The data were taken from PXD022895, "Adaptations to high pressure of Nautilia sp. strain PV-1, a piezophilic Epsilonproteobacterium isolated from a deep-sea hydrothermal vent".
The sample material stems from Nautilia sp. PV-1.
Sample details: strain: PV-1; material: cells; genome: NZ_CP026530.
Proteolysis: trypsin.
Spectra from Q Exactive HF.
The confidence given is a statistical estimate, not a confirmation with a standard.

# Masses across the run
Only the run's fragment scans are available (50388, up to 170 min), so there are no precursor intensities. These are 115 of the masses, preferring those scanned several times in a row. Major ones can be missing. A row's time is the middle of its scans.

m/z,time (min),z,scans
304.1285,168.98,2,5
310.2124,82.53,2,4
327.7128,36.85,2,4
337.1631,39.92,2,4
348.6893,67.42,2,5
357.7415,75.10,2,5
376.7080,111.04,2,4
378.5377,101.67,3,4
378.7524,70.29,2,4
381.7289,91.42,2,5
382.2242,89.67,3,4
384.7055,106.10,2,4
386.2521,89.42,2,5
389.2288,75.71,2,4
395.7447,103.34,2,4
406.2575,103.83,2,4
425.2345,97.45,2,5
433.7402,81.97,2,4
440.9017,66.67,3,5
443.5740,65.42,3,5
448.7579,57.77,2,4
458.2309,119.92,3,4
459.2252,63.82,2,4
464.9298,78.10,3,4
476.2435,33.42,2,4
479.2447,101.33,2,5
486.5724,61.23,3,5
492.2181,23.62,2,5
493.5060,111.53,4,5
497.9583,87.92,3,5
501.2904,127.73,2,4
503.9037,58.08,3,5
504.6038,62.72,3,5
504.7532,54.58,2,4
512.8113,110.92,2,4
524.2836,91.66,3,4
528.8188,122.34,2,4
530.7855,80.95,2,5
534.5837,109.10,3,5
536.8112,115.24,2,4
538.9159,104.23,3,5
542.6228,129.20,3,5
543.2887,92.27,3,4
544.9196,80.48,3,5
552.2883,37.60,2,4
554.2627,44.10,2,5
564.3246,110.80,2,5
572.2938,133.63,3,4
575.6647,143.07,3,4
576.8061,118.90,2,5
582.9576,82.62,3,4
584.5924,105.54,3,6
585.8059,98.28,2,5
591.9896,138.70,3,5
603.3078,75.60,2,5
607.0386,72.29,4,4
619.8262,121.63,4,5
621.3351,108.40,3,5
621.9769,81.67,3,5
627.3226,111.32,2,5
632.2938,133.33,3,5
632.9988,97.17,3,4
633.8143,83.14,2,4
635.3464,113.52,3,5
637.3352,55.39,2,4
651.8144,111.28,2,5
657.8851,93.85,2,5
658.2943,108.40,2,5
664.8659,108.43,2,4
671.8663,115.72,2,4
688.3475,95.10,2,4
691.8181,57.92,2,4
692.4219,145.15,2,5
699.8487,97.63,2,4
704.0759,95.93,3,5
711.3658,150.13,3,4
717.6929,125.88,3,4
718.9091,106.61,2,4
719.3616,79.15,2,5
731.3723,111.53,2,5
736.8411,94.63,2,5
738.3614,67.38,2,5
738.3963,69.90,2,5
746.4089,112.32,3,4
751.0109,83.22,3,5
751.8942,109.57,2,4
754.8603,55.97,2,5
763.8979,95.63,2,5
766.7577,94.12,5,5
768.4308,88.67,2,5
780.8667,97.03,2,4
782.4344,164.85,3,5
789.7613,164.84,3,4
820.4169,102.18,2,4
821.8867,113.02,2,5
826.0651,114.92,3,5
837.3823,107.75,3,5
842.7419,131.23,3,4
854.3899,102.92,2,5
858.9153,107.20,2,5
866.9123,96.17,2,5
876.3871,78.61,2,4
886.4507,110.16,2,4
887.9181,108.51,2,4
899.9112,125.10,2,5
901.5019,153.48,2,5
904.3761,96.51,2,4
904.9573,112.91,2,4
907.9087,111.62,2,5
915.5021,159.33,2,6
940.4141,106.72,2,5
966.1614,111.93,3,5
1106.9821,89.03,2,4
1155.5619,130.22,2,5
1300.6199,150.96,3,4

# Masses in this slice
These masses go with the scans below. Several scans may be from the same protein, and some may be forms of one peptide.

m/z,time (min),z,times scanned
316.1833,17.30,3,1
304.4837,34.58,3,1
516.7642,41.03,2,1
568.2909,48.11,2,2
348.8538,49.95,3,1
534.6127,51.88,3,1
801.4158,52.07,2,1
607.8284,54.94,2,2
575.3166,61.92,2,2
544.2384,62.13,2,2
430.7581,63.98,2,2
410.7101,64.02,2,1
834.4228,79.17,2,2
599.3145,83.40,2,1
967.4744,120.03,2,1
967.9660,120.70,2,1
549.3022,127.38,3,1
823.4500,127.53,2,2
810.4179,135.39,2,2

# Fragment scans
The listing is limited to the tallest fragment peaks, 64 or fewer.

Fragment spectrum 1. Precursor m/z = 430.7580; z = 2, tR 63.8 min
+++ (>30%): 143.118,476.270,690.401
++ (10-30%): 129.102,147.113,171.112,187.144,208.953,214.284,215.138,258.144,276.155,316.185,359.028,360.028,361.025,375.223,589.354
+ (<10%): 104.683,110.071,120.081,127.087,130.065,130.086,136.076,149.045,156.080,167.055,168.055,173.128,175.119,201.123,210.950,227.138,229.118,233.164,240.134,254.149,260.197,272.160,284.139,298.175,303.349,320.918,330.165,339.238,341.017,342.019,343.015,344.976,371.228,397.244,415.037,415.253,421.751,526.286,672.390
Putative peptide: GITITVEK (confident)
Protein: Large ribosomal subunit protein uL6 (rplF, B9L6L8, Nautilia profundicola)
Peaks accounted for: 129.10: y1-H2O | 130.09: y1-NH3 | 143.12: a2 | 147.11: y1 | 171.11: b2 | 173.13: int. TV-CO | 187.14: int. IT-CO | 201.12: int. TV | 215.14: int. IT | 229.12: int. VE | 254.15: b3-H2O | 258.14: y2-H2O | 272.16: b3 | 276.16: y2 | 298.18: int. TIT-H2O | 316.19: int. TIT | 330.17: int. TVE | 375.22: y3 | 415.25: int. TITV | 421.75: precursor-H2O²⁺ | 476.27: y4 | 589.35: y5 | 672.39: y6-H2O | 690.40: y6

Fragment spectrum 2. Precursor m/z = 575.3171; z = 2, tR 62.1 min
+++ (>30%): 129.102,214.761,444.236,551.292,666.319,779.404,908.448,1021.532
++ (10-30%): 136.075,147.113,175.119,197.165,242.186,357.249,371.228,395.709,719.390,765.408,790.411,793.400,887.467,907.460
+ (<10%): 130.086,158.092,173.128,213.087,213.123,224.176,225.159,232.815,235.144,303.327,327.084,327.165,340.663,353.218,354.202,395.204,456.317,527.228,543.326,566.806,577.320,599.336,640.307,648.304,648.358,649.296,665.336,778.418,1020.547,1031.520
Putative peptide: KLEIN(deam)GVGYR (confident)
Protein: Large ribosomal subunit protein uL6 (rplF, B9L6L8, Nautilia profundicola)
Peaks accounted for: 136.08: Y immonium | 158.09: y1-NH3 | 175.12: y1 | 224.18: b2-H2O | 225.16: b2-NH3 | 242.19: b2 | 353.22: b3-H2O | 354.20: b3-NH3 | 371.23: b3 | 395.20: y3 | 551.29: y5 | 566.81: precursor-NH3²⁺ | 599.34: b5 | 649.30: y6-NH3 | 666.32: y6 | 779.40: y7 | 908.45: y8 | 1021.53: y9

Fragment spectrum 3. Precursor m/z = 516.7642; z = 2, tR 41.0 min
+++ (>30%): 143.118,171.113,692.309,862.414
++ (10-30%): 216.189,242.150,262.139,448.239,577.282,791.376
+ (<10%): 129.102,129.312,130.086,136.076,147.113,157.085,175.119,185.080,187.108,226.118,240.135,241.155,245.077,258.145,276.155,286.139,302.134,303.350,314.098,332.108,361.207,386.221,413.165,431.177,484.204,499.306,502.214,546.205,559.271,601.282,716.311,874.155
Putative peptide: unknown

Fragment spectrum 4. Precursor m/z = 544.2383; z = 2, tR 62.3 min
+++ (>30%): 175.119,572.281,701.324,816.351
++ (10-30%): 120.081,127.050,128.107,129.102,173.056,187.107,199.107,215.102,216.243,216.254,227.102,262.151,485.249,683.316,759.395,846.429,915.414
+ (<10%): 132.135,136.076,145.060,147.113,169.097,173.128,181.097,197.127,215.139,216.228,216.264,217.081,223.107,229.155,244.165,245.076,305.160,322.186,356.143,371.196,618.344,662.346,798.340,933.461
Putative peptide: GDVDESYFR (confident)
Protein: Molybdopterin-guanine dinucleotide biosynthesis protein B (mobB, B9L5K0, Nautilia profundicola)
Peaks accounted for: 120.08: F immonium | 136.08: Y immonium | 145.06: a2 | 173.06: b2 | 175.12: y1 | 187.11: int. DV-CO | 215.10: int. DV | 217.08: int. ES | 245.08: int. DE | 305.16: y2-NH3 | 322.19: y2 | 485.25: y3 | 572.28: y4 | 683.32: y5-H2O | 701.32: y5 | 798.34: y6-H2O | 816.35: y6 | 915.41: y7

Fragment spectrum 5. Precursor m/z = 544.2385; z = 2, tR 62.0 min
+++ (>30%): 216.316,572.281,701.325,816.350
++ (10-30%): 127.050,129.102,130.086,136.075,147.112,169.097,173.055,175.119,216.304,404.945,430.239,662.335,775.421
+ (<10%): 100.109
The same precursor as scan 4 and at about the same time. Recurring here: that scan's b2, y1, y4, y5 and y6.
Putative peptide: GDVDESYFR (confident)
Protein: Molybdopterin-guanine dinucleotide biosynthesis protein B (mobB, B9L5K0, Nautilia profundicola)
Peaks accounted for: 136.08: Y immonium | 173.06: b2 | 175.12: y1 | 572.28: y4 | 701.33: y5 | 816.35: y6

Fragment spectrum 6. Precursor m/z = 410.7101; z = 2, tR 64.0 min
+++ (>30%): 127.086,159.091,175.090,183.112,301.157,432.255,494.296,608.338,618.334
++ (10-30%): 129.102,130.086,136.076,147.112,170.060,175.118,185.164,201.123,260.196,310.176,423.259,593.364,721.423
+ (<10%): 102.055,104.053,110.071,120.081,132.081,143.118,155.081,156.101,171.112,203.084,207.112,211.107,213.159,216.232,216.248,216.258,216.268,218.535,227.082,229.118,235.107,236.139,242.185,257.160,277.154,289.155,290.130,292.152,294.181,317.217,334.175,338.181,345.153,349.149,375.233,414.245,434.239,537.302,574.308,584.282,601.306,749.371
Putative peptide: AMWGTVR (fairly confident)
Protein: Large ribosomal subunit protein uL6 (rplF, B9L6L8, Nautilia profundicola)
Peaks accounted for: 104.05: M immonium | 159.09: W immonium | 175.09: a2 | 175.12: y1 | 203.08: b2 | 257.16: y2-NH3 | 301.16: y5-NH3²⁺ | 345.15: int. WGT | 375.23: y3 | 414.25: y4-H2O | 432.26: y4 | 601.31: y5-NH3 | 618.33: y5 | 749.37: y6
Looks chimeric with: VLAGYGLK, charge 2, m/z 410.75; its peaks: 147.11: y1 | 213.16: b2 | 260.20: y2 | 317.22: y3 | 537.30: y5 | 608.34: y6 | 721.42: y7

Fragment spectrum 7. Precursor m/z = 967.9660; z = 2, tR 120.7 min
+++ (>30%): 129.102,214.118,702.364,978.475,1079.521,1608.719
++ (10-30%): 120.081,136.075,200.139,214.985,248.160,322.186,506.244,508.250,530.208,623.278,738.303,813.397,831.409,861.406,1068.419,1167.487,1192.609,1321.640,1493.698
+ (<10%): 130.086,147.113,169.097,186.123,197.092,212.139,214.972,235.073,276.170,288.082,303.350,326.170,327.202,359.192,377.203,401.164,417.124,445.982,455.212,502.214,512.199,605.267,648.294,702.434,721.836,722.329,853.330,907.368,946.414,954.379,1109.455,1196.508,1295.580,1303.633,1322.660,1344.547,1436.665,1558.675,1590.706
Putative peptide: VNIN(deam)GDELTFEPVEETK (fairly confident)
Protein: Large ribosomal subunit protein uL6 (rplF, B9L6L8, Nautilia profundicola)
Peaks accounted for: 120.08: F immonium | 129.10: y1-H2O | 130.09: y1-NH3 | 147.11: y1 | 186.12: a2 | 197.09: b2-NH3 | 214.12: b2 | 248.16: y2 | 288.08: int. N(deam)GD | 326.17: int. EPV | 327.20: b3 | 359.19: y3-H2O | 377.20: y3 | 401.16: int. IN(deam)GD | 417.12: int. N(deam)GDE | 455.21: int. EPVE | 506.24: y4 | 702.36: y6 | 813.40: y7-H2O | 831.41: y7 | 861.41: y15²⁺ | 978.48: y8 | 1079.52: y9 | 1192.61: y10 | 1303.63: y11-H2O | 1321.64: y11 | 1436.67: y12 | 1493.70: y13 | 1590.71: y14-H2O | 1608.72: y14

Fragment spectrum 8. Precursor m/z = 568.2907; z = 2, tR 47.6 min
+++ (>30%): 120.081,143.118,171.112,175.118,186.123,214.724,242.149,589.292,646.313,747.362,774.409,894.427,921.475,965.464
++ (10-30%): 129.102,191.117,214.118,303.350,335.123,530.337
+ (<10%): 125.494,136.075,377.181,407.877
Putative peptide: AVAFTGPSNSGK (fairly confident)
Protein: Molybdopterin-guanine dinucleotide biosynthesis protein B (mobB, B9L5K0, Nautilia profundicola)
Peaks accounted for: 120.08: F immonium | 129.10: y1-H2O | 143.12: a2 | 171.11: b2 | 186.12: y2-H2O | 242.15: b3 | 377.18: int. AFTG | 589.29: y6 | 646.31: y7 | 747.36: y8 | 894.43: y9 | 965.46: y10

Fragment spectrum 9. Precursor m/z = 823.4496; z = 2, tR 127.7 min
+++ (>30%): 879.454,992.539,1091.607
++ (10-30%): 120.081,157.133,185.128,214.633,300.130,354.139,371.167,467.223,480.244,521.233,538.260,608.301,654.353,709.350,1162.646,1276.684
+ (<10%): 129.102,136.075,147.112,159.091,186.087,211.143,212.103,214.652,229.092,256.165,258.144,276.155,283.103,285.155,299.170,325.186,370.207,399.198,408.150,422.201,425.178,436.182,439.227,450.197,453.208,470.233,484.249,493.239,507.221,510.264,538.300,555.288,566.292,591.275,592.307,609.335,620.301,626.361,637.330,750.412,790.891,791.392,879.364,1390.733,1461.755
Putative peptide: ALANNAVIGLTQGFEK (confident)
Protein: Large ribosomal subunit protein uL6 (rplF, B9L6L8, Nautilia profundicola)
Peaks accounted for: 120.08: F immonium | 129.10: y1-H2O | 147.11: y1 | 157.13: a2 | 185.13: b2 | 186.09: int. AN | 229.09: int. NN | 256.17: b3 | 258.14: y2-H2O | 276.16: y2 | 285.16: int. NAV | 299.17: int. LAN | 300.13: int. ANN | 370.21: b4 | 371.17: int. ANNA | 399.20: int. NNAV | 467.22: b5-NH3 | 480.24: y4 | 484.25: b5 | 538.26: b6-NH3 | 555.29: b6 | 591.28: y5-NH3 | 608.30: y5 | 626.36: a7 | 637.33: b7-NH3 | 654.35: b7 | 709.35: y6 | 750.41: b8-NH3 | 879.45: y8 | 992.54: y9 | 1091.61: y10 | 1162.65: y11 | 1276.68: y12 | 1390.73: y13 | 1461.76: y14

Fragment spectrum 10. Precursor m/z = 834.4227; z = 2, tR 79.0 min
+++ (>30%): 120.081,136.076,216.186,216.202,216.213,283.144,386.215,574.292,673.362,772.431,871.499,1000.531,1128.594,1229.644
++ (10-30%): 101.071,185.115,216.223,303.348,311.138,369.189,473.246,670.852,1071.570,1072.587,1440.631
Putative peptide: FYQTGAEVVVTSPNR (confident)
Protein: Molybdopterin-guanine dinucleotide biosynthesis protein B (mobB, B9L5K0, Nautilia profundicola)
Peaks accounted for: 101.07: Q immonium | 120.08: F immonium | 136.08: Y immonium | 283.14: a2 | 311.14: b2 | 369.19: y3-NH3 | 386.22: y3 | 473.25: y4 | 574.29: y5 | 673.36: y6 | 772.43: y7 | 871.50: y8 | 1000.53: y9 | 1071.57: y10 | 1128.59: y11 | 1229.64: y12

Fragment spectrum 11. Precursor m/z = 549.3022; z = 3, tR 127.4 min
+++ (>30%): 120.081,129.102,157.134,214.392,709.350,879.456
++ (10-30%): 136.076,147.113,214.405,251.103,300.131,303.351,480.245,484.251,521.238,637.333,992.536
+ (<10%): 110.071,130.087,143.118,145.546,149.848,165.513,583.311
The same neutral mass as scan 9, in a different charge state and at about the same time. Recurring here: that scan's b5, y1, y4, y6, y8 and y9.
Putative peptide: ALANNAVIGLTQGFEK (fairly confident)
Protein: Large ribosomal subunit protein uL6 (rplF, B9L6L8, Nautilia profundicola)
Peaks accounted for: 120.08: F immonium | 129.10: y1-H2O | 130.09: y1-NH3 | 147.11: y1 | 157.13: a2 | 300.13: int. ANN | 480.25: y4 | 484.25: b5 | 637.33: b7-NH3 | 709.35: y6 | 879.46: y8 | 992.54: y9

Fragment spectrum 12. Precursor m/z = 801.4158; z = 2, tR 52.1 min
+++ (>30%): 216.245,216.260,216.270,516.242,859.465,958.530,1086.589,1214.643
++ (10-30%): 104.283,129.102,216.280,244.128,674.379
Putative peptide: GSDKQQVGQVASEIR (fairly confident)
Protein: Large ribosomal subunit protein uL6 (rplF, B9L6L8, Nautilia profundicola)
Peaks accounted for: 244.13: int. DK | 516.24: b5 | 674.38: y6 | 859.47: y8 | 958.53: y9 | 1086.59: y10 | 1214.64: y11

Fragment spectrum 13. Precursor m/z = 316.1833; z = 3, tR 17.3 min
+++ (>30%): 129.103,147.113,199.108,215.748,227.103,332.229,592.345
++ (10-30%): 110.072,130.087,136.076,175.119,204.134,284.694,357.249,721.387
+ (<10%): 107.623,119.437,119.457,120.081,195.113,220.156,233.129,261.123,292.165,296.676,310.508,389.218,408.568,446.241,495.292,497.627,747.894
Putative peptide: KPEPYKGK (confident)
Protein: Large ribosomal subunit protein uL6 (rplF, B9L6L8, Nautilia profundicola)
Peaks accounted for: 129.10: y1-H2O | 130.09: y1-NH3 | 136.08: Y immonium | 147.11: y1 | 204.13: y2 | 296.68: y5²⁺ | 310.51: precursor-NH3³⁺ | 332.23: y3 | 389.22: int. PYK | 446.24: int. PYKG | 495.29: y4 | 592.35: y5 | 721.39: y6

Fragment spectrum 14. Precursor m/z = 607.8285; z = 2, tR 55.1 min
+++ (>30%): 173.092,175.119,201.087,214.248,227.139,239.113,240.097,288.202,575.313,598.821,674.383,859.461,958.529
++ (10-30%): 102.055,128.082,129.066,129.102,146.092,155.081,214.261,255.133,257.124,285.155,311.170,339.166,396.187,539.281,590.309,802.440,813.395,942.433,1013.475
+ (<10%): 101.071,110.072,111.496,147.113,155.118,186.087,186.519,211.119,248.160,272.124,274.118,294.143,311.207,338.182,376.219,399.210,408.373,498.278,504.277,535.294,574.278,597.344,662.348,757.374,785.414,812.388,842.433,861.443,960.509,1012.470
Against scan 12, this peptide measures about 387.17 Da lighter. The peaks in common include that scan's y6, y8 and y9.
Putative peptide: QQVGQVASEIR (confident)
Protein: Large ribosomal subunit protein uL6 (rplF, B9L6L8, Nautilia profundicola)
Peaks accounted for: 101.07: a1 | 102.06: E immonium | 175.12: y1 | 186.09: int. GQ | 239.11: b2-H2O | 240.10: b2-NH3 | 257.12: b2 | 285.16: int. QVG | 288.20: y2 | 338.18: b3-H2O | 339.17: b3-NH3 | 396.19: b4-NH3 | 504.28: y4 | 575.31: y5 | 598.82: precursor-H2O²⁺ | 674.38: y6 | 785.41: y7-NH3 | 802.44: y7 | 842.43: y8-NH3 | 859.46: y8 | 958.53: y9
Looks chimeric with: AEAESWYQTK, charge 2, m/z 606.78; its peaks: 147.11: y1 | 201.09: b2 | 248.16: y2 | 272.12: b3 | 376.22: y3 | 539.28: y4 | 812.39: y6 | 1012.47: y8

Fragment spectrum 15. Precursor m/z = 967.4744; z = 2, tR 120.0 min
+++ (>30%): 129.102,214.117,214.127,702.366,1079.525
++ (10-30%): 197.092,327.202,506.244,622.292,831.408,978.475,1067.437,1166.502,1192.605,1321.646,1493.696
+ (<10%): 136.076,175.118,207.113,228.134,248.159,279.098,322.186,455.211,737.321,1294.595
Against scan 7, this peptide measures about 0.98 Da lighter. The peaks in common include that scan's y4, y6, y7, y8, y9, y10, y11 and y13.
Putative peptide: VNINGDELTFEPVEETK (confident)
Protein: Large ribosomal subunit protein uL6 (rplF, B9L6L8, Nautilia profundicola)
Peaks accounted for: 129.10: y1-H2O | 197.09: b2-NH3 | 214.12: b2 | 228.13: int. NI | 248.16: y2 | 327.20: b3 | 455.21: int. EPVE | 506.24: y4 | 702.37: y6 | 831.41: y7 | 978.48: y8 | 1079.53: y9 | 1192.61: y10 | 1321.65: y11 | 1493.70: y13

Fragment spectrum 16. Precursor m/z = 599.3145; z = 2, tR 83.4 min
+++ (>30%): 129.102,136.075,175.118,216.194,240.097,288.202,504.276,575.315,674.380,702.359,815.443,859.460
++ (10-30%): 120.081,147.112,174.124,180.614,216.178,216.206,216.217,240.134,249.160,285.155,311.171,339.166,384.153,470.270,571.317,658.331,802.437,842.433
Relative to scan 14, the neutral mass is about 17.03 Da lighter. Recurring here: that scan's y1, y2, y4, y5, y6, y7 and y8. Shifted by that mass: scan 14's b2 to 240.10.
Putative peptide: (pyro)-QQVGQVASEIR (confident)
Protein: Large ribosomal subunit protein uL6 (rplF, B9L6L8, Nautilia profundicola)
Peaks accounted for: 175.12: y1 | 240.10: b2 | 285.16: int. QVG | 288.20: y2 | 311.17: a3 | 339.17: b3 | 504.28: y4 | 575.32: y5 | 674.38: y6 | 802.44: y7 | 842.43: y8-NH3 | 859.46: y8
Looks chimeric with: YGYIMTPTPR, charge 2, m/z 599.80; its peaks: 384.15: b3 | 470.27: y4 | 571.32: y5 | 702.36: y6 | 815.44: y7

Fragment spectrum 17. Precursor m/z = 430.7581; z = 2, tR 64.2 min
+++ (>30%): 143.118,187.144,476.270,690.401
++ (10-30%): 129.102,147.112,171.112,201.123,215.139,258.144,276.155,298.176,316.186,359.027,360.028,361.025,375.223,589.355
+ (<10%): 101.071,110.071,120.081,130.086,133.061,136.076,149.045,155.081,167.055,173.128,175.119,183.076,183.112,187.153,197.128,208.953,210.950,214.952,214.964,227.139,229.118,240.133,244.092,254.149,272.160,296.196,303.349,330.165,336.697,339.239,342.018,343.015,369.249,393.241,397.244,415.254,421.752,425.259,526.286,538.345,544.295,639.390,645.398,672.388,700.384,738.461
The same precursor as scan 1 and at about the same time. Recurring here: scan 1's b2, b3, y1, y2, y3, y4, y5 and y6.
Putative peptide: GITITVEK (confident)
Protein: Large ribosomal subunit protein uL6 (rplF, B9L6L8, Nautilia profundicola)
Peaks accounted for: 129.10: y1-H2O | 130.09: y1-NH3 | 143.12: a2 | 147.11: y1 | 171.11: b2 | 173.13: int. TV-CO | 183.11: int. TV-H2O | 187.14: int. IT-CO | 197.13: int. IT-H2O | 201.12: int. TV | 215.14: int. IT | 229.12: int. VE | 254.15: b3-H2O | 258.14: y2-H2O | 272.16: b3 | 276.16: y2 | 298.18: int. TIT-H2O | 316.19: int. TIT | 330.17: int. TVE | 336.70: y6-H2O²⁺ | 375.22: y3 | 393.24: y7-H2O²⁺ | 415.25: int. TITV | 421.75: precursor-H2O²⁺ | 476.27: y4 | 589.36: y5 | 672.39: y6-H2O | 690.40: y6

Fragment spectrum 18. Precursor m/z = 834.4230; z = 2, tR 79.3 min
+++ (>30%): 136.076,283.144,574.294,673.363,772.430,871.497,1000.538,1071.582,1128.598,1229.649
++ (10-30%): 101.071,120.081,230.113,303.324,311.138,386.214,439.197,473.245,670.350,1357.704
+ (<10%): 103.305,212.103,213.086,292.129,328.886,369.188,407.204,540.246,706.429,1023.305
Same precursor as scan 10 and at about the same time. The peaks in common include that scan's y5, y6, y7, y8, y9, y10, y11 and y12.
Putative peptide: FYQTGAEVVVTSPNR (confident)
Protein: Molybdopterin-guanine dinucleotide biosynthesis protein B (mobB, B9L5K0, Nautilia profundicola)
Peaks accounted for: 101.07: Q immonium | 120.08: F immonium | 136.08: Y immonium | 212.10: int. PN | 230.11: int. QT | 283.14: a2 | 292.13: int. YQ | 311.14: b2 | 369.19: y3-NH3 | 386.21: y3 | 439.20: b3 | 473.25: y4 | 540.25: b4 | 574.29: y5 | 670.35: y13-H2O²⁺ | 673.36: y6 | 772.43: y7 | 871.50: y8 | 1000.54: y9 | 1071.58: y10 | 1128.60: y11 | 1229.65: y12 | 1357.70: y13

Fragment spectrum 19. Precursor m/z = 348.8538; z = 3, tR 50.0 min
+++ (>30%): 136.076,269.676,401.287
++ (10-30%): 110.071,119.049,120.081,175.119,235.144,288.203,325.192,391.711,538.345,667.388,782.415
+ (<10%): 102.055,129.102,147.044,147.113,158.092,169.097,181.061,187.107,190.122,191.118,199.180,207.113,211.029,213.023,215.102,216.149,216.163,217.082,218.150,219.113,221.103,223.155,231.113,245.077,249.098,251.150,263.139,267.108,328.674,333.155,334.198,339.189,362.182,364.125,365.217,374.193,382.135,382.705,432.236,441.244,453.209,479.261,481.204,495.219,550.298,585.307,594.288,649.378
Putative peptide: YVDEHIIR (confident)
Protein: Large ribosomal subunit protein uL6 (rplF, B9L6L8, Nautilia profundicola)
Peaks accounted for: 102.06: E immonium | 110.07: H immonium | 136.08: Y immonium | 158.09: y1-NH3 | 175.12: y1 | 187.11: int. VD-CO | 215.10: int. VD | 217.08: int. DE-CO | 223.16: int. HI-CO | 235.14: a2 | 245.08: int. DE | 249.10: int. EH-H2O | 251.15: int. HI | 263.14: b2 | 267.11: int. EH | 269.68: y4²⁺ | 288.20: y2 | 325.19: y5-H2O²⁺ | 334.20: y5²⁺ | 364.13: int. DEH-H2O | 382.14: int. DEH | 382.71: y6-H2O²⁺ | 391.71: y6²⁺ | 401.29: y3 | 432.24: y7-H2O²⁺ | 441.24: y7²⁺ | 481.20: int. VDEH | 495.22: int. DEHI | 538.35: y4 | 649.38: y5-H2O | 667.39: y5 | 782.42: y6

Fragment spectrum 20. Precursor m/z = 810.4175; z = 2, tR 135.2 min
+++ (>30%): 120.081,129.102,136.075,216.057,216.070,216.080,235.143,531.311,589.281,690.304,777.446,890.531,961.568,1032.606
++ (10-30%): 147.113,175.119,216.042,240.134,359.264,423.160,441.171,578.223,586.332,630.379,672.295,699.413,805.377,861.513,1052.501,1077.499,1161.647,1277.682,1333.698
Putative peptide: unassigned

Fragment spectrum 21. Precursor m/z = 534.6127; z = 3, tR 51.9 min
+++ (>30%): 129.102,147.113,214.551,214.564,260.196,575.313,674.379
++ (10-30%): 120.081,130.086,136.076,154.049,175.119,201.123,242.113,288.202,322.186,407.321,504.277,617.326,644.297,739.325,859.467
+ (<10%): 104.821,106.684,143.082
Relative to scan 14, the neutral mass is about 387.17 Da heavier. Shared peaks include scan 14's y1, y2, y4, y5, y6 and y8. Shifted by that mass: that scan's b2 to 644.30 (b6 here).
Putative peptide: GSDKQQVGQVASEIR (confident)
Protein: Large ribosomal subunit protein uL6 (rplF, B9L6L8, Nautilia profundicola)
Peaks accounted for: 175.12: y1 | 288.20: y2 | 504.28: y4 | 575.31: y5 | 644.30: b6 | 674.38: y6 | 859.47: y8

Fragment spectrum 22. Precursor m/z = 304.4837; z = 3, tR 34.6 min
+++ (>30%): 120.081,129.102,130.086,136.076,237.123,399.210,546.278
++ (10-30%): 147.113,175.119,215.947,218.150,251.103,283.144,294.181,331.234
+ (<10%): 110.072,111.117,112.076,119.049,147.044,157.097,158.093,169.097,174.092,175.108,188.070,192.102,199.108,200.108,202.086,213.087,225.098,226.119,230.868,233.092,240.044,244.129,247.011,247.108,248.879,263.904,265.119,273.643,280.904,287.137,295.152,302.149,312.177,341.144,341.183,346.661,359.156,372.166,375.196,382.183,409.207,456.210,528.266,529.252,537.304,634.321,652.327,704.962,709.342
Putative peptide: TTYFSHR (confident)
Protein: Molybdopterin-guanine dinucleotide biosynthesis protein B (mobB, B9L5K0, Nautilia profundicola)
Peaks accounted for: 110.07: H immonium | 120.08: F immonium | 136.08: Y immonium | 158.09: y1-NH3 | 175.11: a2 | 175.12: y1 | 200.11: y3²⁺ | 225.10: int. SH | 237.12: int. TY-CO | 247.11: int. TY-H2O | 265.12: int. TY | 273.64: y4²⁺ | 295.15: y2-NH3 | 312.18: y2 | 346.66: y5-NH3²⁺ | 372.17: int. FSH | 382.18: y3-NH3 | 399.21: y3 | 528.27: y4-H2O | 529.25: y4-NH3 | 546.28: y4 | 709.34: y5

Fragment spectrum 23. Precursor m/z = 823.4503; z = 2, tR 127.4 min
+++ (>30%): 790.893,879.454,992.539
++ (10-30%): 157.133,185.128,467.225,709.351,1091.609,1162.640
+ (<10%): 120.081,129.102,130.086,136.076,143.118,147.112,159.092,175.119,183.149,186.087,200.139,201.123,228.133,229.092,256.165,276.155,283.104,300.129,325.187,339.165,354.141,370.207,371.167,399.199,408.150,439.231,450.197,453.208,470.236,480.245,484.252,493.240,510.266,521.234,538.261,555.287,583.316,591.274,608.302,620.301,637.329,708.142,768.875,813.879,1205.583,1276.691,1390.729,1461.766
Same neutral mass as scan 11, in a different charge state and at about the same time. The peaks in common include scan 11's b5, y1, y4, y6, y8 and y9.
Putative peptide: ALANNAVIGLTQGFEK (confident)
Protein: Large ribosomal subunit protein uL6 (rplF, B9L6L8, Nautilia profundicola)
Peaks accounted for: 120.08: F immonium | 129.10: y1-H2O | 130.09: y1-NH3 | 147.11: y1 | 157.13: a2 | 185.13: b2 | 186.09: int. AN | 229.09: int. NN | 256.17: b3 | 276.16: y2 | 300.13: int. ANN | 370.21: b4 | 371.17: int. ANNA | 399.20: int. NNAV | 467.23: b5-NH3 | 480.25: y4 | 484.25: b5 | 538.26: b6-NH3 | 555.29: b6 | 591.27: y5-NH3 | 608.30: y5 | 637.33: b7-NH3 | 709.35: y6 | 879.45: y8 | 992.54: y9 | 1091.61: y10 | 1162.64: y11 | 1276.69: y12 | 1390.73: y13 | 1461.77: y14

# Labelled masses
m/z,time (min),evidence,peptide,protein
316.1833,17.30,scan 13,KPEPYKGK,rplF
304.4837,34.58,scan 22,TTYFSHR,mobB
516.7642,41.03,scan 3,unlabelled,-
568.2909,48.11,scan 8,AVAFTGPSNSGK,mobB
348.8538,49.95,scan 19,YVDEHIIR,rplF
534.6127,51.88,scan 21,GSDKQQVGQVASEIR,rplF
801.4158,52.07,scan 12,GSDKQQVGQVASEIR,rplF
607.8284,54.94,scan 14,QQVGQVASEIR,rplF
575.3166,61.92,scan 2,KLEIN(deam)GVGYR,rplF
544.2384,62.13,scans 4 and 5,GDVDESYFR,mobB
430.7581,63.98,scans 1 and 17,GITITVEK,rplF
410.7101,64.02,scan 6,AMWGTVR,rplF
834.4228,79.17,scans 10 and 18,FYQTGAEVVVTSPNR,mobB
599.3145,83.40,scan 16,(pyro)-QQVGQVASEIR,rplF
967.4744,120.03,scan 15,VNINGDELTFEPVEETK,rplF
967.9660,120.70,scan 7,VNIN(deam)GDELTFEPVEETK,rplF
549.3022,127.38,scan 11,ALANNAVIGLTQGFEK,rplF
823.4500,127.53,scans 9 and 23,ALANNAVIGLTQGFEK,rplF
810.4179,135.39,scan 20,unlabelled,-

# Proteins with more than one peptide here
- Scans 1, 2, 6, 7, 9, 11, 12, 13, 14, 15, 16, 17, 19, 21 and 23: 9 peptides of Large ribosomal subunit protein uL6 (rplF, B9L6L8, Nautilia profundicola). These scans cover residues 43-59, 63-95, 120-127, 134-148, 152-159 and 163-170 of its 178 residues.
- Scans 4, 5, 8, 10, 18 and 22: 4 peptides of Molybdopterin-guanine dinucleotide biosynthesis protein B (mobB, B9L5K0, Nautilia profundicola). These scans cover residues 4-15, 55-76 and 111-119 of its 161 residues.